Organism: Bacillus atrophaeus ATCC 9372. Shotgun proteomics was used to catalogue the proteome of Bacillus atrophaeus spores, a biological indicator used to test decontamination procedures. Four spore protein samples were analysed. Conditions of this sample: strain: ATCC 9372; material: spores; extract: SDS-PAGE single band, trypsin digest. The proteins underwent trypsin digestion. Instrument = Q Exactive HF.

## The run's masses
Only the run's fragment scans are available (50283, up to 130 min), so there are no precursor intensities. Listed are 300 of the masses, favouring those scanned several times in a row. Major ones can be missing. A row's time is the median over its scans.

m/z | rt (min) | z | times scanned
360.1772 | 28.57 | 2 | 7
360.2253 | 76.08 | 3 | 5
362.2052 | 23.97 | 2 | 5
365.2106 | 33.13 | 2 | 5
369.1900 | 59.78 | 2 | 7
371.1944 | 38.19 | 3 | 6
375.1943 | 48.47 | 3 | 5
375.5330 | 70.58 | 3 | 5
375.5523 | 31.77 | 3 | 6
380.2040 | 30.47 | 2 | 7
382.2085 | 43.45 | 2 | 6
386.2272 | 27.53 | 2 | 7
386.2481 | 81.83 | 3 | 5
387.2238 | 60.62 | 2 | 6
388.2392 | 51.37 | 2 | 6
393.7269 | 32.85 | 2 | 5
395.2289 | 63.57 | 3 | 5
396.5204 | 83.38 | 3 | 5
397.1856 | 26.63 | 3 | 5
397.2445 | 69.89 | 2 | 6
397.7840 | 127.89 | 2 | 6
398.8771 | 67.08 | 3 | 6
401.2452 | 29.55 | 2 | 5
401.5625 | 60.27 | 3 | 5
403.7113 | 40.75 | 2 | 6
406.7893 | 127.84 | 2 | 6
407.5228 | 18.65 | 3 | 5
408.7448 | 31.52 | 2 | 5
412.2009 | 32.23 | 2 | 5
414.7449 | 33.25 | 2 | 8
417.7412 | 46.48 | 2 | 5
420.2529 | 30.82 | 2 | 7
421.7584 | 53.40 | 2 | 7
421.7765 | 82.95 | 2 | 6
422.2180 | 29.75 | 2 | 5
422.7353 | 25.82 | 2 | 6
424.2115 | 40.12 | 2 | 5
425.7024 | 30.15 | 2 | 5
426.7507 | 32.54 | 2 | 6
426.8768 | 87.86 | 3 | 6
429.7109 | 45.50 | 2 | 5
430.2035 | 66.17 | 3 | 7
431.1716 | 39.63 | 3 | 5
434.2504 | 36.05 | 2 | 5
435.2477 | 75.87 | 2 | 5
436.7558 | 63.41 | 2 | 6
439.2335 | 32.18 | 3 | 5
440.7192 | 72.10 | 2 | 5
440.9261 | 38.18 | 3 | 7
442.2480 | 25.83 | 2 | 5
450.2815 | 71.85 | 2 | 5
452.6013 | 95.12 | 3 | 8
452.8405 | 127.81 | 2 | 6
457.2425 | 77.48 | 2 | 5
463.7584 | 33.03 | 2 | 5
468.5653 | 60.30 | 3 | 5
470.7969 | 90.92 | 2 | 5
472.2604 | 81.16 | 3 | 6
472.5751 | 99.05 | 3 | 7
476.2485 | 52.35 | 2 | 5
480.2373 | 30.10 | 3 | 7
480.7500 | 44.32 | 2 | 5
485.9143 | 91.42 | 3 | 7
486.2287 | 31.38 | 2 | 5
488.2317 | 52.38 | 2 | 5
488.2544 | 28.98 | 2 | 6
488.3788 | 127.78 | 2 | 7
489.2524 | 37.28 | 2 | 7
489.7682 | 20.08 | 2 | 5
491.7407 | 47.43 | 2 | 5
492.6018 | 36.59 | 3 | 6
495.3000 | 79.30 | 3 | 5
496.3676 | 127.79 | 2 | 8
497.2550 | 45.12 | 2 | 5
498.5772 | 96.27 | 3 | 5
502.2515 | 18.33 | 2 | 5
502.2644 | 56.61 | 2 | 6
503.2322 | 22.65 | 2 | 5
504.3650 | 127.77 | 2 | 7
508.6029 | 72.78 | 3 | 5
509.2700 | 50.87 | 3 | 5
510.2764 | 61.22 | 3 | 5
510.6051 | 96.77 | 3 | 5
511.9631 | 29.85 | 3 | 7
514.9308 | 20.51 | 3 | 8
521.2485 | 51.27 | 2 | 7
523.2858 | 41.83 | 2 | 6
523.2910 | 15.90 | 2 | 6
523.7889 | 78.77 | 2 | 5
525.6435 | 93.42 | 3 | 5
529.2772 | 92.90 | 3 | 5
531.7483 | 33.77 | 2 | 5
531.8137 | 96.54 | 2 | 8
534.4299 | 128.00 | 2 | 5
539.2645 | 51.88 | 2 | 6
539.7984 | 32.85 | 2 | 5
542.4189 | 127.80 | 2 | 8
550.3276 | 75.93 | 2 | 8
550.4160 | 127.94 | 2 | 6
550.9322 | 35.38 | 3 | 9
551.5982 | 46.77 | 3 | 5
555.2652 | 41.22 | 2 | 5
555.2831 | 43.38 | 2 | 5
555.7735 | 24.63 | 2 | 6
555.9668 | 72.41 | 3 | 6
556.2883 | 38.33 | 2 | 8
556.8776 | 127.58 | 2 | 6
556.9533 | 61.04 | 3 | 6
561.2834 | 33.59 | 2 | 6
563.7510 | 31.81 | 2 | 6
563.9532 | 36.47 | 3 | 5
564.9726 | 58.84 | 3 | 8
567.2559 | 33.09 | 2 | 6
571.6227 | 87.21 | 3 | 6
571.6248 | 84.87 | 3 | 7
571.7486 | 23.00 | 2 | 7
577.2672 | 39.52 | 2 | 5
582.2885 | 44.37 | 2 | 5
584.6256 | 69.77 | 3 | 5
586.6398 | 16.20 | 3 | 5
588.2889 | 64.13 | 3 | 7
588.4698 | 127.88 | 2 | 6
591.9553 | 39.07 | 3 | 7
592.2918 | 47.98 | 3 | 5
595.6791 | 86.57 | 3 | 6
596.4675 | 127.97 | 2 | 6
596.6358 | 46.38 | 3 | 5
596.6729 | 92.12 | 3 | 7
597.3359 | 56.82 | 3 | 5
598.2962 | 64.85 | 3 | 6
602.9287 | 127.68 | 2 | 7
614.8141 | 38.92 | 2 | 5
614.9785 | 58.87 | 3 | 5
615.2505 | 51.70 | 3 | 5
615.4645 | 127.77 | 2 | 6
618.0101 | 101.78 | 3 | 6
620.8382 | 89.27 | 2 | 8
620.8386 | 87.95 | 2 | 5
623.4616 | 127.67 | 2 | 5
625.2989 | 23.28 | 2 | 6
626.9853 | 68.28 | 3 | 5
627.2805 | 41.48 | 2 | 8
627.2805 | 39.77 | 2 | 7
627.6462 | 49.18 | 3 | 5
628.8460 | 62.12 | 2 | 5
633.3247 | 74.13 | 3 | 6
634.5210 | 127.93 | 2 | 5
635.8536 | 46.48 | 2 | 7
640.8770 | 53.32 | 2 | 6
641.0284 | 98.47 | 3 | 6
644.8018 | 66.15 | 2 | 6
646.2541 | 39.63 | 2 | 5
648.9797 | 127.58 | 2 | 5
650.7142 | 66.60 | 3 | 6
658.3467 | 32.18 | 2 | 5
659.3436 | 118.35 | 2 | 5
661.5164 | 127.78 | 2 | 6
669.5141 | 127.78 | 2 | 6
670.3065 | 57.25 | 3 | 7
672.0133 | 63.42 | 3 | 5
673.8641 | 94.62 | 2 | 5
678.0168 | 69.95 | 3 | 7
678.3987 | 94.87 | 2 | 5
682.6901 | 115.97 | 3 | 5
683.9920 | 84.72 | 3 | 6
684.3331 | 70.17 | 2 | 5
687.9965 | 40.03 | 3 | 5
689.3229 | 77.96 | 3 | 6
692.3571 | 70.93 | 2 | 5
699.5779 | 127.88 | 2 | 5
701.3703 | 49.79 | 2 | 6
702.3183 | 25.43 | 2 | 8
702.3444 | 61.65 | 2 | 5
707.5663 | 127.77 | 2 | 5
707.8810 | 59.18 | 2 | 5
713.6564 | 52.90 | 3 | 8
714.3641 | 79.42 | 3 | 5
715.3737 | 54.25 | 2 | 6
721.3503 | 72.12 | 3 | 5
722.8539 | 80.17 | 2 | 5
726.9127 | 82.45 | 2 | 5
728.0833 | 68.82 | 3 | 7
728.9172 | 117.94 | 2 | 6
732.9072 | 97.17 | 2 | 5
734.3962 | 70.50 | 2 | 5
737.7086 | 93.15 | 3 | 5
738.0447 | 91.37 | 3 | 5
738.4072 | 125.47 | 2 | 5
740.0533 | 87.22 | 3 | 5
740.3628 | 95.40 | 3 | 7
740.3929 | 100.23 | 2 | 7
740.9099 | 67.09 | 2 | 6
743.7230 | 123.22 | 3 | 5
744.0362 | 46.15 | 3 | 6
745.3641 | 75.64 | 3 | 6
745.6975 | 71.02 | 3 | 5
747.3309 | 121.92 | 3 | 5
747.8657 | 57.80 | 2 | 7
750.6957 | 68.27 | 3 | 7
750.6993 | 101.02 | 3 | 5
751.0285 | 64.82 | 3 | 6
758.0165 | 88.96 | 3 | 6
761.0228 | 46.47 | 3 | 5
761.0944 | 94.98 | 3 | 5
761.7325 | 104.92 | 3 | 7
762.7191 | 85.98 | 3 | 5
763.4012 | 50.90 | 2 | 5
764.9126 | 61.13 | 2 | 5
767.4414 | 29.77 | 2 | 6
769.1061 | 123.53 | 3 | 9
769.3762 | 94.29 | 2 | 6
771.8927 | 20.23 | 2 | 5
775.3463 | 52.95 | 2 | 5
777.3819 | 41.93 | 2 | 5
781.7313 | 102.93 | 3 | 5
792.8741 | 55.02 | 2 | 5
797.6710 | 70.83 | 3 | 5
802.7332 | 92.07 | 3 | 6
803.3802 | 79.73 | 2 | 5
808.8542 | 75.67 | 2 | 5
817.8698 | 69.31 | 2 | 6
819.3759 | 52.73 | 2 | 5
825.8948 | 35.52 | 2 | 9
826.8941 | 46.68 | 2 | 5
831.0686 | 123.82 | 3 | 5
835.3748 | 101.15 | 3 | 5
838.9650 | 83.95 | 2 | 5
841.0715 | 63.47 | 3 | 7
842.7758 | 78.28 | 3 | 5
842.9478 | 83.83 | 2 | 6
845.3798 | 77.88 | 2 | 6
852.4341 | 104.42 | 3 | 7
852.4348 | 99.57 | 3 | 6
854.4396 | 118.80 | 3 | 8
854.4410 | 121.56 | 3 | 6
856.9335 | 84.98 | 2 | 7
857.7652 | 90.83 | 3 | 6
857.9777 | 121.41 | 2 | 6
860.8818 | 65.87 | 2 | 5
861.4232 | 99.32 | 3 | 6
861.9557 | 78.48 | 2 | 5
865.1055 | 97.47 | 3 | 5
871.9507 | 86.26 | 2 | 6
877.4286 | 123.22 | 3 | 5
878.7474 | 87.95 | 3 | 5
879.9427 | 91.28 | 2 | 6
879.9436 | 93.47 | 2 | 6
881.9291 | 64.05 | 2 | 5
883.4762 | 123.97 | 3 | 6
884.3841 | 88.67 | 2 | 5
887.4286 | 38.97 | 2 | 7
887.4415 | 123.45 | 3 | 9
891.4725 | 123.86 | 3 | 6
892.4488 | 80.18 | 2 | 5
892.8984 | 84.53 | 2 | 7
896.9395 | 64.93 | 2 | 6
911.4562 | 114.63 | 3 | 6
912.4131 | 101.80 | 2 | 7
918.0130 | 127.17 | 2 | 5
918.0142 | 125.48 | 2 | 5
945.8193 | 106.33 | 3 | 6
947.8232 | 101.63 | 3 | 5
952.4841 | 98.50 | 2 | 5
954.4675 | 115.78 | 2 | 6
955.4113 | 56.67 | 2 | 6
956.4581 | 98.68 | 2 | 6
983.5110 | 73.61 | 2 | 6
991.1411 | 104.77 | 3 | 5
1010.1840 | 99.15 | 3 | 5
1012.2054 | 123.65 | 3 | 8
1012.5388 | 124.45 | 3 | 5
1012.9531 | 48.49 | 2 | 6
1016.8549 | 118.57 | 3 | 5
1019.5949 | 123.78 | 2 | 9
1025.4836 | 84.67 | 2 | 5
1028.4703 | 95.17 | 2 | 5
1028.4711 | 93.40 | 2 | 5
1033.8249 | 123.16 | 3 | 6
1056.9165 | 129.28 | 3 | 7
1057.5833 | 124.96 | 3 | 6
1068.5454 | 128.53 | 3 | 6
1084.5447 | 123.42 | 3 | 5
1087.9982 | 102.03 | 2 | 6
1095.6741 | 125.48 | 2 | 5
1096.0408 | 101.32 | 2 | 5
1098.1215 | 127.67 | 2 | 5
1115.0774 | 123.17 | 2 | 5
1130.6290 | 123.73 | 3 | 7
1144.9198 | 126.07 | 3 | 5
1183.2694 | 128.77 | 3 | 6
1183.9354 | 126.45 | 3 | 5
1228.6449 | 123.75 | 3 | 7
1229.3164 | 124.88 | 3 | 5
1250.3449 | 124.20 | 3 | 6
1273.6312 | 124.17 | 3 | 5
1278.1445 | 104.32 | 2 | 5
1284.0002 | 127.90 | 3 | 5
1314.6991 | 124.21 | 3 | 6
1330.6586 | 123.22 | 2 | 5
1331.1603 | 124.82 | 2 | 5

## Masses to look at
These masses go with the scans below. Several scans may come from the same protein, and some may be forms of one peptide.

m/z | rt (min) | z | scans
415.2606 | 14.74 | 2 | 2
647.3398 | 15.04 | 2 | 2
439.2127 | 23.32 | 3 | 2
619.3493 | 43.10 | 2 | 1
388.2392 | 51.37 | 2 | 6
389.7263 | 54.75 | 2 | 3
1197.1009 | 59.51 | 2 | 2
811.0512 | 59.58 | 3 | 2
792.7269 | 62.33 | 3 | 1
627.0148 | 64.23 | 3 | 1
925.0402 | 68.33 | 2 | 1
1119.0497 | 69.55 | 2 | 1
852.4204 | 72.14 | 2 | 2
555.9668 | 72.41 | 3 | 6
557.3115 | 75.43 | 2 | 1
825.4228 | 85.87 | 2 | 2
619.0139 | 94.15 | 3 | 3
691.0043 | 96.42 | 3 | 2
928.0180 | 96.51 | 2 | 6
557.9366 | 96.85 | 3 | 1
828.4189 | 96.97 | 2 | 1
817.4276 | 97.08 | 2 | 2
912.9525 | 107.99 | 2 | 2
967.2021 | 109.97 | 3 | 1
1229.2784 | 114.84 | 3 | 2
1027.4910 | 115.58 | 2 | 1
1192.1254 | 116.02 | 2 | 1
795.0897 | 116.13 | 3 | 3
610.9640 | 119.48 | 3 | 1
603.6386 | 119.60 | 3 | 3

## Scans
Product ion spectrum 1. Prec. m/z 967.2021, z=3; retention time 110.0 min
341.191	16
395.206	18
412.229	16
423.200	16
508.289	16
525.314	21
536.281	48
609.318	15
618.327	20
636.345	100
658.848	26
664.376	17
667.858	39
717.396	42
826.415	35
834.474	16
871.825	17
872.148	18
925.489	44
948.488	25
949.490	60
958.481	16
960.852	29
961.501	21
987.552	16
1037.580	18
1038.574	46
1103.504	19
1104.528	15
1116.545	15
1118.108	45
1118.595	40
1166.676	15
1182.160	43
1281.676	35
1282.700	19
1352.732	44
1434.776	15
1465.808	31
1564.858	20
Assignments: 341.191 y3 +GHK, 412.229 y4 +A, 525.314 y5 +I, 826.415 y7 +WD, 925.489 y8 +V, 1038.574 y9 +I, 1166.676 y10 +K, 1281.676 y11 +D, 1352.732 y12 +A, 1465.808 y13 +I, 1564.858 y14 +V, 1118.108 y21 2+, 1182.160 y22 2+ +K, 871.825 y24 3+ +HL, 423.200 b4, 536.281 b5 +L, 664.376 b6 +K, 834.474 b8 +GI, 618.327 b12 2+, 667.858 b13 2+ +V, 717.396 b14 2+ +V, 987.552 b19 2+, 395.206 y4-NH3, 508.289 y5-NH3, 609.318 b12-H2O 2+, 658.848 b13-H2O 2+, 960.852 prec-H2O 3+
Rank 1: IGDHLKGIGDQTVVIADKIVWDIAGHK as its M+1 isotope
P(correct): 99%
Source protein: Glycerol dehydrogenase (gldA, A0ABM5LTC0)

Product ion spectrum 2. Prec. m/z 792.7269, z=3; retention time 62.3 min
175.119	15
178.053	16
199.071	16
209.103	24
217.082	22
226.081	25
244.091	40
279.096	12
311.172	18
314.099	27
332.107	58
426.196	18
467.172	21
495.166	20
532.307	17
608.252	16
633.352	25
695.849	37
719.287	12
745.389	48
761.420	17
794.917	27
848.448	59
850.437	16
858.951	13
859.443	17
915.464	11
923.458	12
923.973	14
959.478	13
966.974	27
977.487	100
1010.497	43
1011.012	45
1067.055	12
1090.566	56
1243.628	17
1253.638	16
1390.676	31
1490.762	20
Assignments: 175.119 y1 +R, 1243.628 y11, 1390.676 y12 +F, 695.849 y12 2+, 745.389 y13 2+ +V, 794.917 y14 2+ +V, 858.951 y15 2+ +Q, 923.458 y16 2+ +E, 966.974 y17 2+ +S, 1010.497 y18 2+ +S, 1067.055 y19 2+ +I, 244.091 b2 +EN, 850.437 y15-NH3 2+, 226.081 b2-H2O, 426.196 b4-H2O
Rank 1: ENISSEQVVFN(-17.03)GEASKEEIKR
P(correct): 65%
Alternatives: something else (35%)
Source protein: Glycerol dehydrogenase (gldA, A0ABM5LTC0), if the peptide is right

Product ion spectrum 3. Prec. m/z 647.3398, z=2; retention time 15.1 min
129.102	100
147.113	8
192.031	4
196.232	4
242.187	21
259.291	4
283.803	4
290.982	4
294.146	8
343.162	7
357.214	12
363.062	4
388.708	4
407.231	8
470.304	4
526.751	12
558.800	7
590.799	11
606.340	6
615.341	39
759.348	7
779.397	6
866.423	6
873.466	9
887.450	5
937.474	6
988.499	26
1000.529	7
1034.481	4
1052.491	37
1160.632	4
Assignments: 147.113 y1 +K, 294.146 y2 +M(+15.99), 407.231 y3 +I, 779.397 y6 +KED, 866.423 y7 +S, 937.474 y8 +A, 1052.491 y9 +D, 526.751 y9 2+, 590.799 y10 2+ +K, 242.187 b2 +LK, 357.214 b3 +D, 887.450 b8, 1000.529 b9 +I, 129.102 y1-H2O, 873.466 y8-CH4SO, 988.499 y9-CH4SO, 1034.481 y9-H2O, 558.800 y10-CH4SO 2+, 615.341 prec-CH4SO 2+
Rank 1: LKDASKEDIM(+15.99)K
P(correct): 99%
Source protein: Glycerol dehydrogenase (gldA, A0ABM5LTC0)

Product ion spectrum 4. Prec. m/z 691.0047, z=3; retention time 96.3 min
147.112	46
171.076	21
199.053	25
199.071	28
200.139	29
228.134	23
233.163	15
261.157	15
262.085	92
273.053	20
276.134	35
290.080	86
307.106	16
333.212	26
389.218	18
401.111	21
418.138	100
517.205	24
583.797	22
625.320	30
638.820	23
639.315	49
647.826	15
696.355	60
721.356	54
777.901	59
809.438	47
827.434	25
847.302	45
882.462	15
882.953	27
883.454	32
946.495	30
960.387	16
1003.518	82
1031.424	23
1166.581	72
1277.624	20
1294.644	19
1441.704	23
Assignments: 147.112 y1 +K, 333.212 y3 +SV, 625.320 y5 +YE, 696.355 y6 +A, 809.438 y7 +L, 946.495 y8 +H, 1003.518 y9 +G, 1166.581 y10 +Y, 583.797 y10 2+, 1294.644 y11 +Q, 647.826 y11 2+, 1441.704 y12 +F, 721.356 y12 2+, 777.901 y13 2+ +L, 827.434 y14 2+ +V, 290.080 b2 +C(+57.02)E, 418.138 b3 +Q, 517.205 b4 +V, 1277.624 y11-NH3, 638.820 y11-H2O 2+, 639.315 y11-NH3 2+, 882.462 y15-H2O 2+, 882.953 y15-NH3 2+, 401.111 b3-NH3, 262.085 a2, 200.139 internal QV-CO, 228.134 internal QV, 233.163 internal LF-CO, 261.157 internal LF, 276.134 internal FQ, 389.218 internal LFQ, 883.454 y15-NH3 2+ iso1
Rank 1: C(+57.02)EQVLFQYGHLAYESVK
P(correct): 99%
Source protein: Glycerol dehydrogenase (gldA, A0ABM5LTC0)

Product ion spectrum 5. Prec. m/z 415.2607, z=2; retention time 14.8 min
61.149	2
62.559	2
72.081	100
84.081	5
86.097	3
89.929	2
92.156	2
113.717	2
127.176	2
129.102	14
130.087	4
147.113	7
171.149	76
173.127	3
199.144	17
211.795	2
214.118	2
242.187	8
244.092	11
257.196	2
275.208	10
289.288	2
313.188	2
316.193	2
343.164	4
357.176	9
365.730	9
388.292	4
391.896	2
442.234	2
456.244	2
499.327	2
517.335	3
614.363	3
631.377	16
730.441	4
Assignments: 147.113 y1 +K, 275.208 y2 +K, 388.292 y3 +L, 517.335 y4 +E, 631.377 y5 +N, 316.193 y5 2+, 730.441 y6 +V, 365.730 y6 2+, 199.144 b2 +VV, 313.188 b3 +N, 442.234 b4 +E, 129.102 y1-H2O, 130.087 y1-NH3, 257.196 y2-H2O, 499.327 y4-H2O, 171.149 a2, 214.118 internal VN, 242.187 internal LK, 244.092 internal NE, 343.164 internal VNE, 357.176 internal NEL, 456.244 internal VNEL, 72.081 imm V, 84.081 imm K-NH3, 86.097 imm L/I
Rank 1: VVNELKK
P(correct): 99%
Source protein: Glycerol dehydrogenase (gldA, A0ABM5LTC0)

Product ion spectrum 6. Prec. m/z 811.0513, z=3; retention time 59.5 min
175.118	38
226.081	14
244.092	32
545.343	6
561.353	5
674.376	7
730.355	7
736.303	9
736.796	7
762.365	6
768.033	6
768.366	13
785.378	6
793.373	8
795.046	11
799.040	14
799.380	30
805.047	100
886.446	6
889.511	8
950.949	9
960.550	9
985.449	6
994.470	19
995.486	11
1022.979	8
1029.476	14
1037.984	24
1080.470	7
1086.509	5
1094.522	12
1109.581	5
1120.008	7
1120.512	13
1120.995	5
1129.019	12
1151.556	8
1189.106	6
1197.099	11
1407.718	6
Assignments: 175.118 y1 +R, 545.343 y4 +EIK, 674.376 y5 +E, 889.511 y7 +SK, 960.550 y8 +A, 1407.718 y12, 950.949 y16 2+, 994.470 y17 2+ +S, 1037.984 y18 2+ +S, 1094.522 y19 2+ +I, 1151.556 y20 2+ +N, 768.033 y20 3+, 244.092 b2 +EN, 1129.019 b20 2+, 985.449 y17-H2O 2+, 1029.476 y18-NH3 2+, 226.081 b2-H2O, 1120.008 b20-H2O 2+, 1120.512 b20-NH3 2+, 805.047 prec-H2O 3+, 768.366 y20 3+ iso1
Rank 1: ENISSEQVVFNGEASKEEIKR with a calcium ion in place of two protons (+37.947 Da); the site is not settled
P(correct): 90%
Source protein: Glycerol dehydrogenase (gldA, A0ABM5LTC0)

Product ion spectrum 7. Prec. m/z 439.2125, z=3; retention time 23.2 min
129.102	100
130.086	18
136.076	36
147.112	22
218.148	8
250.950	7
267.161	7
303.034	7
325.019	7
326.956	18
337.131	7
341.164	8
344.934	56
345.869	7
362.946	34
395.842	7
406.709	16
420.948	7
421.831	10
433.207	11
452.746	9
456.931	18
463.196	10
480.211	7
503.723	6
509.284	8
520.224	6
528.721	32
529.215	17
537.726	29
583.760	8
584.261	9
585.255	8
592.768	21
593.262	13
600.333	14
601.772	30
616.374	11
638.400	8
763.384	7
Against scan 3, the neutral mass is about 21.95 Da heavier. Shared peaks include scan 3's y1. Moved by the same mass, divided by the ion's charge: that scan's y9 2+ to 537.726, y10 2+ to 601.772.
Assignments: 147.112 y1 +K, 337.131 y5 2+, 480.211 y8 2+ +ASK, 537.726 y9 2+ +D, 601.772 y10 2+ +K, 463.196 b8 2+, 585.255 b10 2+ +IM, 129.102 y1-H2O, 130.086 y1-NH3, 528.721 y9-H2O 2+, 529.215 y9-NH3 2+, 592.768 y10-H2O 2+, 593.262 y10-NH3 2+, 433.207 prec-H2O 3+
Rank 1: LKDASKEDIMK plus a calcium ion in place of two protons (+37.947 Da), site not determined
P(correct): 90%
Source protein: Glycerol dehydrogenase (gldA, A0ABM5LTC0)

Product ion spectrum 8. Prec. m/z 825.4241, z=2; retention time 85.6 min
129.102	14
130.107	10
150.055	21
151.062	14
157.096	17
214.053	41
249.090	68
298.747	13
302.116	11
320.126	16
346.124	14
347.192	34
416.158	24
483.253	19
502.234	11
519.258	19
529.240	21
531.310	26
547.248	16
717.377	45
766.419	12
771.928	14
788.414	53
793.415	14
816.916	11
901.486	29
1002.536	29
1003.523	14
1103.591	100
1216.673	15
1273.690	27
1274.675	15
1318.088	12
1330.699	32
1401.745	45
Assignments: 347.192 y3 +AEK, 531.310 y5 +AI, 717.377 y7 +GE, 788.414 y8 +A, 901.486 y9 +I, 1002.536 y10 +T, 1103.591 y11 +T, 1216.673 y12 +I, 1273.690 y13 +G, 1330.699 y14 +G, 1401.745 y15 +A, 249.090 b2 +TM(+15.99), 320.126 b3 +A, 547.248 b6 +GGI, 129.102 y1-H2O, 302.116 b3-H2O, 416.158 b5-H2O, 483.253 b6-CH4SO, 529.240 b6-H2O, 519.258 a6, 816.916 prec-NH3 2+
Rank 1: TM(+15.99)AGGITTIAGEAIAEK
P(correct): 99%
Source protein: Glycerol dehydrogenase (gldA, A0ABM5LTC0)

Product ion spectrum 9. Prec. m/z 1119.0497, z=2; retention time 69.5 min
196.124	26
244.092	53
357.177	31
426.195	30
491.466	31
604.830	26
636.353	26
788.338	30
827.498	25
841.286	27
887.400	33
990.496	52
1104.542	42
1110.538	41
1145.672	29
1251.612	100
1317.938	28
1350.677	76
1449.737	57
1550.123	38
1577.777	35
Assignments: 990.496 y9, 1104.542 y10 +N, 1251.612 y11 +F, 1350.677 y12 +V, 1449.737 y13 +V, 1577.777 y14 +Q, 244.092 b2 +EN, 357.177 b3 +I, 788.338 b7, 887.400 b8 +V, 426.195 b4-H2O, 1110.538 prec-NH3 2+
Rank 1: ENISSEQVVFNGEASKEEIK
P(correct): 90%
Source protein: Glycerol dehydrogenase (gldA, A0ABM5LTC0)

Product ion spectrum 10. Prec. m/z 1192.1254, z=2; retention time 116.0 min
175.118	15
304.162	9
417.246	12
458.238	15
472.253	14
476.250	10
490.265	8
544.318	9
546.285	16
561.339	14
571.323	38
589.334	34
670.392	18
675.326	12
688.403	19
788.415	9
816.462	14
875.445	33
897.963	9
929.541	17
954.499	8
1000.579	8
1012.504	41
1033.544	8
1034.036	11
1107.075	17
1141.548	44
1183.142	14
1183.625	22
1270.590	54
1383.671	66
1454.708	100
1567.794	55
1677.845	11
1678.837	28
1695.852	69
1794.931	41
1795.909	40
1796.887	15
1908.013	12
Assignments: 175.118 y1 +R, 304.162 y2 +E, 417.246 y3 +I, 546.285 y4 +E, 675.326 y5 +E, 788.415 y6 +L, 875.445 y7 +S, 1012.504 y8 +H, 1141.548 y9 +E, 1270.590 y10 +E, 1383.671 y11 +L, 1454.708 y12 +A, 1567.794 y13 +L, 1695.852 y14 +Q, 1794.931 y15 +V, 897.963 y15 2+, 1908.013 y16 +L, 954.499 y16 2+, 1033.544 y18 2+ +GT, 1107.075 y19 2+ +F, 476.250 b5, 589.334 b6 +L, 688.403 b7 +V, 816.462 b8 +Q, 929.541 b9 +L, 1000.579 b10 +A, 1677.845 y14-H2O, 1678.837 y14-NH3, 458.238 b5-H2O, 571.323 b6-H2O, 670.392 b7-H2O, 561.339 a6, 1183.625 prec-NH3 2+
Rank 1: VAFGTLVQLALEEHSLEEIER
P(correct): 99%
Source protein: Glycerol dehydrogenase (gldA, A0ABM5LTC0)

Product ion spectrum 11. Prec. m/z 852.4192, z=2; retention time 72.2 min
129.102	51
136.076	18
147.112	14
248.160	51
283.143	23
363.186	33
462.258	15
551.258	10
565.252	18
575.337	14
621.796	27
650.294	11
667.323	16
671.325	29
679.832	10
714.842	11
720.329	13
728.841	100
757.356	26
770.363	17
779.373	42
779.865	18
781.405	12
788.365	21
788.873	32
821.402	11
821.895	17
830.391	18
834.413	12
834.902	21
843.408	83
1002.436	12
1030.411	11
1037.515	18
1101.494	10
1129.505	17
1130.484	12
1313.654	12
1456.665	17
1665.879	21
Assignments: 147.112 y1 +K, 248.160 y2 +T, 363.186 y3 +D, 462.258 y4 +V, 575.337 y5 +L, 1037.515 y9, 667.323 b5, 1030.411 b8 +PD(+37.95)L, 1129.505 b9 +V, 565.252 b9 2+, 621.796 b10 2+ +L, 671.325 b11 2+ +V, 1456.665 b12 +D, 728.841 b12 2+, 779.373 b13 2+ +T, 129.102 y1-H2O, 650.294 b5-NH3, 720.329 b12-NH3 2+, 770.363 b13-H2O 2+, 283.143 a2, 1002.436 a8, 843.408 prec-H2O 2+, 136.076 imm Y
Rank 1: FYNKNPDLVLVDTK plus a calcium ion in place of two protons (+37.947 Da), site not determined
P(correct): 90%
Source protein: Glycerol dehydrogenase (gldA, A0ABM5LTC0)

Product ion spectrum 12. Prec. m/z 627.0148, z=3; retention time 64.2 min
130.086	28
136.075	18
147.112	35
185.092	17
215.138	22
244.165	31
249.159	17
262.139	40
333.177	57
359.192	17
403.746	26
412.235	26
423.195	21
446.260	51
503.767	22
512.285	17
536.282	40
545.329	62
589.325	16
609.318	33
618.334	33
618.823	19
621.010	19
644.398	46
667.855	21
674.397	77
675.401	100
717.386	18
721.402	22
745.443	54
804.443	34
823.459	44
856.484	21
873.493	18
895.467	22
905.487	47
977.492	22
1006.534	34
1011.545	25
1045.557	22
Assignments: 147.112 y1 +K, 262.139 y2 +D, 333.177 y3 +A, 446.260 y4 +I, 545.329 y5 +V, 644.398 y6 +V, 745.443 y7 +T, 873.493 y8 +Q, 1045.557 y10 +GD, 423.195 b4, 536.282 b5 +L, 721.402 b7 +KG, 1006.534 b10 +IGD, 503.767 b10 2+, 667.855 b13 2+ +QTV, 717.386 b14 2+ +V, 130.086 y1-NH3, 856.484 y8-NH3, 609.318 b12-H2O 2+, 621.010 prec-H2O 3+
Rank 1: IGDHLKGIGDQTVVIADK
P(correct): 99%
Source protein: Glycerol dehydrogenase (gldA, A0ABM5LTC0)

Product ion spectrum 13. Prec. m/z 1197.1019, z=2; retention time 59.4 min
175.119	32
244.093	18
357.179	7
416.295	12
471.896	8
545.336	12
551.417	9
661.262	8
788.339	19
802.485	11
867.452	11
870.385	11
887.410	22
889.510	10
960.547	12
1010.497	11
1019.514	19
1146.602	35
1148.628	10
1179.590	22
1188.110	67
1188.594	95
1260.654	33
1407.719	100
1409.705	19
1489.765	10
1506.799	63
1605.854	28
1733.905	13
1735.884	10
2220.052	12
Against scan 6, the neutral mass is about 37.94 Da lighter. The peaks in common include scan 6's b2, y1, y4, y7, y8 and y12.
Assignments: 175.119 y1 +R, 416.295 y3 +IK, 545.336 y4 +E, 802.485 y6 +KE, 889.510 y7 +S, 960.547 y8 +A, 1146.602 y10 +GE, 1260.654 y11 +N, 1407.719 y12 +F, 1506.799 y13 +V, 1605.854 y14 +V, 1733.905 y15 +Q, 867.452 y15 2+, 244.093 b2 +EN, 357.179 b3 +I, 788.339 b7, 887.410 b8 +V, 1489.765 y13-NH3, 1010.497 y18-NH3 2+, 870.385 b8-NH3, 1188.110 prec-H2O 2+, 1188.594 prec-NH3 2+
Rank 1: ENISSEQVVFNGEASKEEIKR
P(correct): 99%
Source protein: Glycerol dehydrogenase (gldA, A0ABM5LTC0)

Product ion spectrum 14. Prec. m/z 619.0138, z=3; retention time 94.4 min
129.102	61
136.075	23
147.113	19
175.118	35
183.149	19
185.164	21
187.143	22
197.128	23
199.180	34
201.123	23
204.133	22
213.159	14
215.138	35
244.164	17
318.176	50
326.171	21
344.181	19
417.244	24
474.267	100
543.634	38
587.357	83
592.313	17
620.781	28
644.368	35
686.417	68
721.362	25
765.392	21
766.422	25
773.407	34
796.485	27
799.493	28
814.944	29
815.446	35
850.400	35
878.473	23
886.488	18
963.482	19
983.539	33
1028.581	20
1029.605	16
Assignments: 147.113 y1 +K, 204.133 y2 +G, 318.176 y4 +GG, 417.244 y5 +V, 474.267 y6 +G, 686.417 y8 +VI, 799.493 y9 +I, 215.138 b2 +IT, 344.181 b3 +E, 129.102 y1-H2O, 197.128 b2-H2O, 326.171 b3-H2O, 187.143 a2, 185.164 internal IV-CO, 213.159 internal IV
Rank 1: ITEIANNAGATIVIGVGGGK
P(correct): 99%
Source protein: Glycerol dehydrogenase (gldA, A0ABM5LTC0)

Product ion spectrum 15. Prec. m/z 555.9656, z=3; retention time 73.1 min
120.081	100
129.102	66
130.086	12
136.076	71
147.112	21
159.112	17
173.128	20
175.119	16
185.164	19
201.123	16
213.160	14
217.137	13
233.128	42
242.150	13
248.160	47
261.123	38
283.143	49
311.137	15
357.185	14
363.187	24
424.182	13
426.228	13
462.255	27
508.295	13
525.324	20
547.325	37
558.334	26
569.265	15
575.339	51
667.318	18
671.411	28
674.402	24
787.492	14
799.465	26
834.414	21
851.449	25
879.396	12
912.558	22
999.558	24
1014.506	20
Against scan 11, this peptide measures about 37.95 Da lighter. Shared peaks include scan 11's b5, y1, y2, y3, y4 and y5. Moved by the same mass: that scan's y9 to 999.558.
Assignments: 147.112 y1 +K, 248.160 y2 +T, 363.187 y3 +D, 462.255 y4 +V, 575.339 y5 +L, 674.402 y6 +V, 787.492 y7 +L, 999.558 y9 +PD, 311.137 b2 +FY, 667.318 b5 +NKN, 879.396 b7 +PD, 129.102 y1-H2O, 130.086 y1-NH3, 283.143 a2, 185.164 internal LV-CO, 213.160 internal LV, 357.185 internal NKN, 120.081 imm F, 136.076 imm Y
Rank 1: FYNKNPDLVLVDTK
P(correct): 99%
Source protein: Glycerol dehydrogenase (gldA, A0ABM5LTC0)

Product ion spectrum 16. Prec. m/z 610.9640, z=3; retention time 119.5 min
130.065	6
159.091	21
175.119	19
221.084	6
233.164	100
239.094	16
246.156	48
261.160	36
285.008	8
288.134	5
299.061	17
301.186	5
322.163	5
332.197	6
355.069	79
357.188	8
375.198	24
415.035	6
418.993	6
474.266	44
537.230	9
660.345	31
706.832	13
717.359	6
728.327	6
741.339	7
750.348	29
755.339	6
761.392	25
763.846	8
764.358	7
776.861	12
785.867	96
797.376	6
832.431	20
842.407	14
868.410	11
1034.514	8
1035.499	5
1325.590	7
Assignments: 175.119 y1 +R, 246.156 y2 +A, 375.198 y3 +E, 474.266 y4 +V, 660.345 y5 +W, 761.392 y6 +T, 832.431 y7 +A, 1034.514 y9 +AM, 706.832 y13 2+, 750.348 y14 2+ +S, 785.867 y15 2+ +A, 842.407 y16 2+ +L, 261.160 b2 +FL, 332.197 b3 +A, 797.376 b8, 868.410 b9 +A, 357.188 y3-H2O, 322.163 y5-NH3 2+, 741.339 y14-H2O 2+, 776.861 y15-H2O 2+, 233.164 a2, 288.134 internal TW, 159.091 imm W
Rank 1: FLASGIADAMATWVEAR, carrying a sodium ion in place of a proton (+21.982 Da) at an undetermined site
P(correct): 90%
Source protein: Glycerol dehydrogenase (gldA, A0ABM5LTC0)

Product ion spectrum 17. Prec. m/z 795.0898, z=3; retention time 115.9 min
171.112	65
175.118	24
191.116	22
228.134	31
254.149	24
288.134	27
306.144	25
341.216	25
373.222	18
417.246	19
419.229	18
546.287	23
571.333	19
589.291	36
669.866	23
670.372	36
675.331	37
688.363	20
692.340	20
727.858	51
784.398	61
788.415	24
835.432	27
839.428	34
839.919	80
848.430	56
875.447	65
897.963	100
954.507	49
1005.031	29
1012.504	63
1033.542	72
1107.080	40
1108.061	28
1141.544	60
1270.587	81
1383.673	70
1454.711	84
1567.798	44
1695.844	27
The same neutral mass as scan 10, at another charge and at about the same time. Shared peaks include that scan's y11, y12, y13, y14, y15 2+, y16 2+, y18 2+ and y19 2+.
Assignments: 175.118 y1 +R, 417.246 y3 +IE, 546.287 y4 +E, 675.331 y5 +E, 788.415 y6 +L, 875.447 y7 +S, 1012.504 y8 +H, 1141.544 y9 +E, 1270.587 y10 +E, 1383.673 y11 +L, 692.340 y11 2+, 1454.711 y12 +A, 727.858 y12 2+, 1567.798 y13 +L, 784.398 y13 2+, 1695.844 y14 +Q, 848.430 y14 2+, 897.963 y15 2+ +V, 954.507 y16 2+ +L, 1005.031 y17 2+ +T, 1033.542 y18 2+ +G, 1107.080 y19 2+ +F, 171.112 b2 +VA, 839.428 y14-H2O 2+, 839.919 y14-NH3 2+, 228.134 internal VQ, 288.134 internal FGT-H2O, 306.144 internal FGT, 341.216 internal LVQ, 419.229 internal FGTL
Rank 1: VAFGTLVQLALEEHSLEEIER
P(correct): 99%
Source protein: Glycerol dehydrogenase (gldA, A0ABM5LTC0)

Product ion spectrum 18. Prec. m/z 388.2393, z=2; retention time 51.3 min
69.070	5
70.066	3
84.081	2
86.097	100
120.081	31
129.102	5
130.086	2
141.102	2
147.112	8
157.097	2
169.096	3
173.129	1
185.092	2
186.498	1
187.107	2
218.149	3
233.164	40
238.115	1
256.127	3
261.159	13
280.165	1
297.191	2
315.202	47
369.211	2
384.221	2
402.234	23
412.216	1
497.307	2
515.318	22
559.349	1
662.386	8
Assignments: 147.112 y1 +K, 218.149 y2 +A, 315.202 y3 +P, 402.234 y4 +S, 515.318 y5 +I, 662.386 y6 +F, 261.159 b2 +IF, 129.102 y1-H2O, 130.086 y1-NH3, 297.191 y3-H2O, 384.221 y4-H2O, 497.307 y5-H2O, 233.164 a2, 141.102 internal PA-CO, 157.097 internal SP-CO, 169.096 internal PA, 185.092 internal SP, 256.127 internal SPA, 369.211 internal ISPA, 70.066 imm P, 84.081 imm K-NH3, 86.097 imm L/I, 120.081 imm F
Rank 1: IFISPAK
P(correct): 99%
Source protein: Glycerol dehydrogenase (gldA, A0ABM5LTC0)

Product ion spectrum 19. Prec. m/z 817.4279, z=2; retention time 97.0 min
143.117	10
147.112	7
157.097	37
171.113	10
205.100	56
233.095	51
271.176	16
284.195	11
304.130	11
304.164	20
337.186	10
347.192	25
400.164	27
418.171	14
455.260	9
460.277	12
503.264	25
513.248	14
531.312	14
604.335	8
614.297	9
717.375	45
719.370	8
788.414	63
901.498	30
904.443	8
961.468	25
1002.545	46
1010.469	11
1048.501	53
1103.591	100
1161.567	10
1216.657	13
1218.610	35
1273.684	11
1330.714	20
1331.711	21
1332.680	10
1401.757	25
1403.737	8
Compared with scan 8, this peptide measures about 15.99 Da lighter. The peaks in common include that scan's y7, y8, y9, y10, y11, y13, y14 and y15. Shifted by that mass: scan 8's b2 to 233.095, b3 to 304.130.
Assignments: 147.112 y1 +K, 347.192 y3 +AE, 460.277 y4 +I, 531.312 y5 +A, 717.375 y7 +GE, 788.414 y8 +A, 901.498 y9 +I, 1002.545 y10 +T, 1103.591 y11 +T, 1273.684 y13 +GI, 1330.714 y14 +G, 1401.757 y15 +A, 233.095 b2 +TM, 304.130 b3 +A, 418.171 b5 +GG, 400.164 b5-H2O, 513.248 b6-H2O, 614.297 b7-H2O, 205.100 a2, 143.117 internal GI-CO, 171.113 internal GI, 1331.711 y14 iso1
Rank 1: TMAGGITTIAGEAIAEK
P(correct): 99%
Source protein: Glycerol dehydrogenase (gldA, A0ABM5LTC0)

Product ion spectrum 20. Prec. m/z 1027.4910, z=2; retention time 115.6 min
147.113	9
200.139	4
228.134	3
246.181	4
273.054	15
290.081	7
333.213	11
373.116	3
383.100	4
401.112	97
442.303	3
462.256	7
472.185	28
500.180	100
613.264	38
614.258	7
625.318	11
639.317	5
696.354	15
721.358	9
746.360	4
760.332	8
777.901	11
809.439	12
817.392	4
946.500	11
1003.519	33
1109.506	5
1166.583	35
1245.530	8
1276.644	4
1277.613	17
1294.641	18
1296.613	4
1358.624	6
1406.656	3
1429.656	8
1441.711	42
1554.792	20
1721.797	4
Compared with scan 4, the neutral mass is about 17.02 Da lighter. The peaks in common include that scan's y7, y8, y9, y10, y11, y12, y12 2+ and y13 2+. Moved by the same mass: scan 4's b2 to 273.054, b3 to 401.112, b4 to 500.180.
Assignments: 147.113 y1 +K, 246.181 y2 +V, 333.213 y3 +S, 462.256 y4 +E, 625.318 y5 +Y, 696.354 y6 +A, 809.439 y7 +L, 946.500 y8 +H, 1003.519 y9 +G, 1166.583 y10 +Y, 1294.641 y11 +Q, 1441.711 y12 +F, 721.358 y12 2+, 1554.792 y13 +L, 777.901 y13 2+, 273.054 b2 +C(+39.99)E, 401.112 b3 +Q, 500.180 b4 +V, 613.264 b5 +L, 760.332 b6 +F, 1245.530 b10, 1358.624 b11 +L, 1429.656 b12 +A, 1277.613 y11-NH3, 639.317 y11-NH3 2+, 383.100 b3-H2O, 373.116 a3, 472.185 a4, 200.139 internal QV-CO, 228.134 internal QV
Rank 1: C(+39.99)EQVLFQYGHLAYESVK
P(correct): 75%
Alternatives: something else (25%)
Source protein: Glycerol dehydrogenase (gldA, A0ABM5LTC0), if the peptide is right

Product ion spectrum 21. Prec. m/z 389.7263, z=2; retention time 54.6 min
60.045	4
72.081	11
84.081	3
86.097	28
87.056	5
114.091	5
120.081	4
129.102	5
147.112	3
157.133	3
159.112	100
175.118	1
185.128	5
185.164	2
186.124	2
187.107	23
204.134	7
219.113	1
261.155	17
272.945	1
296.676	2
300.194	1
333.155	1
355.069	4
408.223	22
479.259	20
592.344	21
Assignments: 147.112 y1 +K, 204.134 y2 +G, 261.155 y3 +G, 408.223 y4 +F, 479.259 y5 +A, 592.344 y6 +I, 296.676 y6 2+, 187.107 b2 +SV, 300.194 b3 +I, 129.102 y1-H2O, 186.124 y2-H2O, 60.045 a1, 159.112 a2, 157.133 internal IA-CO, 185.128 internal IA, 219.113 internal AF, 333.155 internal AFGG, 72.081 imm V, 84.081 imm K-NH3, 86.097 imm L/I, 120.081 imm F
Rank 1: SVIAFGGK
P(correct): 99%
Source protein: Glycerol dehydrogenase (gldA, A0ABM5LTC0)

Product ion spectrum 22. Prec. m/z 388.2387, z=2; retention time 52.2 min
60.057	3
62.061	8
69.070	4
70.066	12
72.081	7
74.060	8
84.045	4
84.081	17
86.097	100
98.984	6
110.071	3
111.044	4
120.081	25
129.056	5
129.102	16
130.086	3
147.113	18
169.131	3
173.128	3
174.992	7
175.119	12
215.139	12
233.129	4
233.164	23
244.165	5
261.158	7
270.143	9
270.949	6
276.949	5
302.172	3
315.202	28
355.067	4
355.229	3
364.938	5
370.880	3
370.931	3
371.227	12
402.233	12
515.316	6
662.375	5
Same precursor as scan 18. Shared peaks include that scan's b2, y1, y3, y4, y5 and y6.
Assignments: 147.113 y1 +K, 315.202 y3 +PA, 402.233 y4 +S, 515.316 y5 +I, 662.375 y6 +F, 261.158 b2 +IF, 129.102 y1-H2O, 130.086 y1-NH3, 233.164 a2, 70.066 imm P, 84.081 imm K-NH3, 86.097 imm L/I, 120.081 imm F
Rank 1: IFISPAK
P(correct): 99%
Source protein: Glycerol dehydrogenase (gldA, A0ABM5LTC0)

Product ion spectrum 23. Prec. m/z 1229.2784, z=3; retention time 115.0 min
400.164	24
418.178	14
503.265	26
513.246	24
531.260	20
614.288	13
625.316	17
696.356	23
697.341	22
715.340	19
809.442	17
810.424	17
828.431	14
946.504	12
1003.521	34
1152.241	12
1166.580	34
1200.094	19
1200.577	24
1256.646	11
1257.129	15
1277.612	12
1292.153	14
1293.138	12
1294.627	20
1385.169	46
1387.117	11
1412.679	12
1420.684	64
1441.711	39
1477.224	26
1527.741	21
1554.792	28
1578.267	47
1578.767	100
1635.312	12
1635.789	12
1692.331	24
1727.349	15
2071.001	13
Relative to scan 4, this peptide measures about 1614.82 Da heavier. Shared peaks include scan 4's y5, y6, y7, y8, y9, y10, y11 and y12.
Assignments: 625.316 y5, 696.356 y6 +A, 809.442 y7 +L, 946.504 y8 +H, 1003.521 y9 +G, 1166.580 y10 +Y, 1294.627 y11 +Q, 1441.711 y12 +F, 1554.792 y13 +L, 2071.001 y17, 1200.094 y20 2+ +AEK, 1256.646 y21 2+ +I, 1292.153 y22 2+ +A, 1385.169 y24 2+ +GE, 1420.684 y25 2+ +A, 1477.224 y26 2+ +I, 1527.741 y27 2+ +T, 1578.267 y28 2+ +T, 1727.349 y32 2+, 418.178 b5, 531.260 b6 +I, 1277.612 y11-NH3, 400.164 b5-H2O, 513.246 b6-H2O, 614.288 b7-H2O, 715.340 b8-H2O, 828.431 b9-H2O, 503.265 a6, 1578.767 y28 2+ iso1
Rank 1: TMAGGITTIAGEAIAEKC(+57.02)EQVLFQYGHLAYESVK
P(correct): 99%
Source protein: Glycerol dehydrogenase (gldA, A0ABM5LTC0)

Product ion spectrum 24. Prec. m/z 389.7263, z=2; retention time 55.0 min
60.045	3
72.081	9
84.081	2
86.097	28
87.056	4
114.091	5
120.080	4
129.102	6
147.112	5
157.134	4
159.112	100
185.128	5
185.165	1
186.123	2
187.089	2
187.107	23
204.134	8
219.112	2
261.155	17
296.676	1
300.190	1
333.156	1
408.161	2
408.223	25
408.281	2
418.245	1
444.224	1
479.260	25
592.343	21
Same precursor as scan 21 and at about the same time. Recurring here: that scan's b3, y1, y2, y3, y4, y5, y6 and y6 2+.
Assignments: 147.112 y1 +K, 204.134 y2 +G, 261.155 y3 +G, 408.223 y4 +F, 479.260 y5 +A, 592.343 y6 +I, 296.676 y6 2+, 187.107 b2 +SV, 300.190 b3 +I, 129.102 y1-H2O, 186.123 y2-H2O, 60.045 a1, 159.112 a2, 157.134 internal IA-CO, 185.128 internal IA, 219.112 internal AF, 333.156 internal AFGG, 72.081 imm V, 84.081 imm K-NH3, 86.097 imm L/I, 120.080 imm F
Rank 1: SVIAFGGK
P(correct): 99%
Source protein: Glycerol dehydrogenase (gldA, A0ABM5LTC0)

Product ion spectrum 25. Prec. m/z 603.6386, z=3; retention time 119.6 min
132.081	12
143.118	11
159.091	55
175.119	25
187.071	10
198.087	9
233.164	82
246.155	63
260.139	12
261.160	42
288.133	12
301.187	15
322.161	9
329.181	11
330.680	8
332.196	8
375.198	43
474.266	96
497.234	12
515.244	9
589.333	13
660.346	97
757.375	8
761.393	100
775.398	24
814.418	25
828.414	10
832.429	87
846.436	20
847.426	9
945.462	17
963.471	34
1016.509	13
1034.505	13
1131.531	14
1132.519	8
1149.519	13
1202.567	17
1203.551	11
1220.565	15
Against scan 16, the neutral mass is about 21.98 Da lighter. Recurring here: that scan's y1, y2, y3, y4, y5, y6, y7 and y9. Moved by the same mass: scan 16's b8 to 775.398, b9 to 846.436.
Assignments: 175.119 y1 +R, 246.155 y2 +A, 375.198 y3 +E, 474.266 y4 +V, 660.346 y5 +W, 761.393 y6 +T, 832.429 y7 +A, 963.471 y8 +M, 1034.505 y9 +A, 1220.565 y11 +AD, 261.160 b2 +FL, 332.196 b3 +A, 589.333 b6 +SGI, 775.398 b8 +AD, 846.436 b9 +A, 322.161 y5-NH3 2+, 814.418 y7-H2O, 945.462 y8-H2O, 1202.567 y11-H2O, 1203.551 y11-NH3, 233.164 a2, 187.071 internal AD, 260.139 internal TW-CO, 288.133 internal TW, 329.181 internal LASG, 159.091 imm W
Rank 1: FLASGIADAMATWVEAR
P(correct): 99%
Source protein: Glycerol dehydrogenase (gldA, A0ABM5LTC0)

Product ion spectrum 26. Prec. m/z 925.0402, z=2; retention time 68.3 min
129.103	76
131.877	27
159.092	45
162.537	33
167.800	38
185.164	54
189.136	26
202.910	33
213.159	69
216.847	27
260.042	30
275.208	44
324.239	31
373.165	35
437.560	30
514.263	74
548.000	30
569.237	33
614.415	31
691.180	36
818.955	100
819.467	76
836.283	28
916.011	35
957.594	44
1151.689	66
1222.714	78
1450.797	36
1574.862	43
Assignments: 275.208 y2 +KK, 957.594 y8, 1151.689 y10 +GH, 1222.714 y11 +A, 818.955 y14 2+ +WDI, 213.159 b2 +IV, 514.263 b4 +WD, 1574.862 b14, 129.103 y1-H2O, 185.164 a2, 159.092 imm W
Rank 1: IVWDIAGHKVVNELKK
P(correct): 90%
Source protein: Glycerol dehydrogenase (gldA, A0ABM5LTC0)

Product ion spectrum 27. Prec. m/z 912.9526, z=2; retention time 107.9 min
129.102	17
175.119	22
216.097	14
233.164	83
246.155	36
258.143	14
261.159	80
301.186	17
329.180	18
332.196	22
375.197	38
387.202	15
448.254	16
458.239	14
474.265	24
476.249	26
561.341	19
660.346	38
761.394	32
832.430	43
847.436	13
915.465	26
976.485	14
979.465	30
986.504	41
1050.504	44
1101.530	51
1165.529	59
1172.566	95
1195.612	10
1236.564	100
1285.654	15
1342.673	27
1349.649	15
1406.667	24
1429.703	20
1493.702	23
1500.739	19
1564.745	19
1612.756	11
Against scan 25, the neutral mass is about 16.00 Da heavier. The peaks in common include scan 25's b3, y1, y2, y3, y4, y5, y6 and y7. Shifted by that mass: that scan's y8 to 979.465, y9 to 1050.504, y11 to 1236.564.
Assignments: 175.119 y1 +R, 246.155 y2 +A, 375.197 y3 +E, 474.265 y4 +V, 660.346 y5 +W, 761.394 y6 +T, 832.430 y7 +A, 979.465 y8 +M(+15.99), 1050.504 y9 +A, 1165.529 y10 +D, 1236.564 y11 +A, 1349.649 y12 +I, 1406.667 y13 +G, 1493.702 y14 +S, 1564.745 y15 +A, 261.159 b2 +FL, 332.196 b3 +A, 476.249 b5 +SG, 915.465 y8-CH4SO, 986.504 y9-CH4SO, 1101.530 y10-CH4SO, 1172.566 y11-CH4SO, 1285.654 y12-CH4SO, 1342.673 y13-CH4SO, 1429.703 y14-CH4SO, 1500.739 y15-CH4SO, 458.239 b5-H2O, 233.164 a2, 448.254 a5, 216.097 internal ASG, 258.143 internal SGI, 329.180 internal LASG, 387.202 internal TWV
Rank 1: FLASGIADAM(+15.99)ATWVEAR
P(correct): 99%
Source protein: Glycerol dehydrogenase (gldA, A0ABM5LTC0)

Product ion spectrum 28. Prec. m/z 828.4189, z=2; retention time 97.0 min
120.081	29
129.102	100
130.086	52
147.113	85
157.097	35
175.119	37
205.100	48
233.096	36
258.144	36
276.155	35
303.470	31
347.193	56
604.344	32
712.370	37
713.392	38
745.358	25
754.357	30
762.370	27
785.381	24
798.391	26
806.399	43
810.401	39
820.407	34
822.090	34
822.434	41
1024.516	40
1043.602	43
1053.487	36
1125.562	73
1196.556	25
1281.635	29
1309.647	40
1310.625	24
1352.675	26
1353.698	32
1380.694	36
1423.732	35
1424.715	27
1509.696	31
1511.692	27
Compared with scan 19, the neutral mass is about 21.98 Da heavier. The peaks in common include scan 19's b2, y1 and y3. Moved by the same mass: scan 19's y8 to 810.401, y10 to 1024.516, y11 to 1125.562, y15 to 1423.732.
Assignments: 147.113 y1 +K, 276.155 y2 +E, 347.193 y3 +A, 810.401 y8, 1024.516 y10 +TI, 1125.562 y11 +T, 1423.732 y15, 712.370 y15 2+, 233.096 b2 +TM, 1196.556 b13, 1309.647 b14 +I, 1380.694 b15 +A, 1509.696 b16 +E, 129.102 y1-H2O, 130.086 y1-NH3, 258.144 y2-H2O, 205.100 a2, 1352.675 a15
Rank 1: TMAGGITTIAGEAIAEK and a sodium ion in place of a proton (+21.982 Da), position not fixed by the fragments
P(correct): 90%
Source protein: Glycerol dehydrogenase (gldA, A0ABM5LTC0)

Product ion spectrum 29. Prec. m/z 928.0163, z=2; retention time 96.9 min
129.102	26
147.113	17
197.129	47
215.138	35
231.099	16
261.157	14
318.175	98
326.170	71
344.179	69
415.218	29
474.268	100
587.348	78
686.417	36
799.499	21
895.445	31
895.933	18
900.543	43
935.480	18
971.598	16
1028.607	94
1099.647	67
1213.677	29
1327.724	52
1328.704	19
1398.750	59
Same neutral mass as scan 14, at another charge, but 2 min later. Recurring here: scan 14's b2, b3, y1, y4, y6, y8 and y9.
Assignments: 147.113 y1 +K, 261.157 y3 +GG, 318.175 y4 +G, 474.268 y6 +GV, 587.348 y7 +I, 686.417 y8 +V, 799.499 y9 +I, 900.543 y10 +T, 971.598 y11 +A, 1028.607 y12 +G, 1099.647 y13 +A, 1213.677 y14 +N, 1327.724 y15 +N, 1398.750 y16 +A, 215.138 b2 +IT, 344.179 b3 +E, 129.102 y1-H2O, 197.129 b2-H2O, 326.170 b3-H2O, 415.218 internal TEIA
Rank 1: ITEIANNAGATIVIGVGGGK
P(correct): 99%
Source protein: Glycerol dehydrogenase (gldA, A0ABM5LTC0)

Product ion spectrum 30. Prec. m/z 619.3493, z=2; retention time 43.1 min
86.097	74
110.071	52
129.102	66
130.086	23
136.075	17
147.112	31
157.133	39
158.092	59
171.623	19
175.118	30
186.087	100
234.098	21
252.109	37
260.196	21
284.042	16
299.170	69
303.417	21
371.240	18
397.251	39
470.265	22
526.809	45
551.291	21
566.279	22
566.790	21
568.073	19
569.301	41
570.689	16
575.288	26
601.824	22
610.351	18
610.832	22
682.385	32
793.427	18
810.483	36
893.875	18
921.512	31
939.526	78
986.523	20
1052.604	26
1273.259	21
Assignments: 147.112 y1 +K, 260.196 y2 +L, 397.251 y3 +H, 569.301 y5 +GD, 682.385 y6 +I, 810.483 y7 +K, 939.526 y8 +E, 470.265 y8 2+, 1052.604 y9 +I, 526.809 y9 2+, 186.087 b2 +NA, 299.170 b3 +I, 129.102 y1-H2O, 130.086 y1-NH3, 551.291 y5-H2O, 921.512 y8-H2O, 158.092 a2, 610.351 prec-H2O 2+, 610.832 prec-NH3 2+, 86.097 imm L/I, 110.071 imm H
Rank 1: NAIEKIGDHLK
P(correct): 99%
Source protein: Glycerol dehydrogenase (gldA, A0ABM5LTC0)

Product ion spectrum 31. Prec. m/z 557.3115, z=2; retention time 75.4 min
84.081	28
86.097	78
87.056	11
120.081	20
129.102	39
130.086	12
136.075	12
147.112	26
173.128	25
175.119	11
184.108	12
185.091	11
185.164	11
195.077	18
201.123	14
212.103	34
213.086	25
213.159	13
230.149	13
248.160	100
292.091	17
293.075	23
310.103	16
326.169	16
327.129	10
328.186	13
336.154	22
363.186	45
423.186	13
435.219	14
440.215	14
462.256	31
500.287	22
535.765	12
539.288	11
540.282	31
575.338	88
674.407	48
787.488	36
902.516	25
Compared with scan 15, the neutral mass is about 552.27 Da lighter. The peaks in common include scan 15's y1, y2, y3, y4, y5, y6 and y7. Shifted by that mass: that scan's b7 to 327.129 (b3 here).
Assignments: 147.112 y1 +K, 248.160 y2 +T, 363.186 y3 +D, 462.256 y4 +V, 575.338 y5 +L, 674.407 y6 +V, 787.488 y7 +L, 902.516 y8 +D, 500.287 y9 2+ +P, 212.103 b2 +NP, 327.129 b3 +D, 440.215 b4 +L, 129.102 y1-H2O, 130.086 y1-NH3, 230.149 y2-H2O, 195.077 b2-NH3, 310.103 b3-NH3, 423.186 b4-NH3, 87.056 a1, 184.108 a2, 185.091 internal PD-CO, 185.164 internal LV-CO, 213.086 internal PD, 213.159 internal LV, 326.169 internal PDL, 328.186 internal DLV, 84.081 imm K-NH3, 86.097 imm L/I
Rank 1: NPDLVLVDTK
P(correct): 99%
Source protein: Glycerol dehydrogenase (gldA, A0ABM5LTC0)

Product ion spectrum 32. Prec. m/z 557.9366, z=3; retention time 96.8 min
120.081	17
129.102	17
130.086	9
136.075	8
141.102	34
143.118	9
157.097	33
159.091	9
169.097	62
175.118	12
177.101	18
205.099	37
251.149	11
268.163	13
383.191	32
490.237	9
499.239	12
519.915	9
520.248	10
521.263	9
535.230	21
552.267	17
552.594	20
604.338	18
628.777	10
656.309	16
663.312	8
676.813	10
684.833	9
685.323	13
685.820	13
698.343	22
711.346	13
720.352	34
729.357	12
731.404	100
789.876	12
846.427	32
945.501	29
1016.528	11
Assignments: 684.833 y14 2+, 720.352 y15 2+ +A, 846.427 b9, 129.102 y1-H2O, 130.086 y1-NH3, 711.346 y15-H2O 2+, 205.099 a2, 552.267 prec-NH3 3+
Rank 1: TMAGGITTIAGEAIAEK and a calcium ion in place of two protons (+37.947 Da), position not fixed by the fragments
P(correct): 40%
Alternatives: something else (60%)
Source protein: Glycerol dehydrogenase (gldA, A0ABM5LTC0), if the peptide is right

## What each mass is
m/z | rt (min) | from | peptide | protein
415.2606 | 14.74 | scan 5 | VVNELKK | gldA
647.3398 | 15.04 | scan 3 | LKDASKEDIM(+15.99)K | gldA
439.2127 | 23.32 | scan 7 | LKDASKEDIMK with a calcium ion in place of two protons (+37.947 Da); the site is not settled | gldA
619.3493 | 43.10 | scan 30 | NAIEKIGDHLK | gldA
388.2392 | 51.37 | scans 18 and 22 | IFISPAK | gldA
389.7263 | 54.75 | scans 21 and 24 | SVIAFGGK | gldA
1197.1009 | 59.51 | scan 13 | ENISSEQVVFNGEASKEEIKR | gldA
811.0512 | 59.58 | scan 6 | ENISSEQVVFNGEASKEEIKR plus a calcium ion in place of two protons (+37.947 Da), site not determined | gldA
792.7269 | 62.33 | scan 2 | ENISSEQVVFN(-17.03)GEASKEEIKR (uncertain) | gldA, if the peptide is right
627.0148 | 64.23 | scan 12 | IGDHLKGIGDQTVVIADK | gldA
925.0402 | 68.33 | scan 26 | IVWDIAGHKVVNELKK | gldA
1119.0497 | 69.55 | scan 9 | ENISSEQVVFNGEASKEEIK | gldA
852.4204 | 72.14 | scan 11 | FYNKNPDLVLVDTK and a calcium ion in place of two protons (+37.947 Da), position not fixed by the fragments | gldA
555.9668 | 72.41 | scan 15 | FYNKNPDLVLVDTK | gldA
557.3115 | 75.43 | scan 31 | NPDLVLVDTK | gldA
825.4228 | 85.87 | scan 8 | TM(+15.99)AGGITTIAGEAIAEK | gldA
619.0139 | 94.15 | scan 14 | ITEIANNAGATIVIGVGGGK | gldA
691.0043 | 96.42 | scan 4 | C(+57.02)EQVLFQYGHLAYESVK | gldA
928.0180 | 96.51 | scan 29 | ITEIANNAGATIVIGVGGGK | gldA
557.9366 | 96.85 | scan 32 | TMAGGITTIAGEAIAEK, carrying a calcium ion in place of two protons (+37.947 Da) at an undetermined site (only a guess) | gldA, if the peptide is right
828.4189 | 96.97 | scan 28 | TMAGGITTIAGEAIAEK and a sodium ion in place of a proton (+21.982 Da), position not fixed by the fragments | gldA
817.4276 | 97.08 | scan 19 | TMAGGITTIAGEAIAEK | gldA
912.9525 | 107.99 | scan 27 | FLASGIADAM(+15.99)ATWVEAR | gldA
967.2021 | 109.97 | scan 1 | IGDHLKGIGDQTVVIADKIVWDIAGHK as its M+1 isotope | gldA
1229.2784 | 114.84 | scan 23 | TMAGGITTIAGEAIAEKC(+57.02)EQVLFQYGHLAYESVK | gldA
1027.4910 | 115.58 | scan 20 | C(+39.99)EQVLFQYGHLAYESVK (uncertain) | gldA, if the peptide is right
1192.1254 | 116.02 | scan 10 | VAFGTLVQLALEEHSLEEIER | gldA
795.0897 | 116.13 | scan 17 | VAFGTLVQLALEEHSLEEIER | gldA
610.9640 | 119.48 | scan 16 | FLASGIADAMATWVEAR plus a sodium ion in place of a proton (+21.982 Da), site not determined | gldA
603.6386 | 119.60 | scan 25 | FLASGIADAMATWVEAR | gldA

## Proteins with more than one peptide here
- Scans 1, 3, 4, 5, 6, 7, 8, 9, 10, 11, 12, 13, 14, 15, 16, 17, 18, 19, 21, 22, 23, 24, 25, 26, 27, 28, 29, 30 and 31: 18 peptides of Glycerol dehydrogenase (gldA, A0ABM5LTC0). These scans cover residues 39-45, 51-130, 177-190, 199-257, 311-331 and 350-360 of its 403 residues. Scans 2, 20 and 32 may belong here too.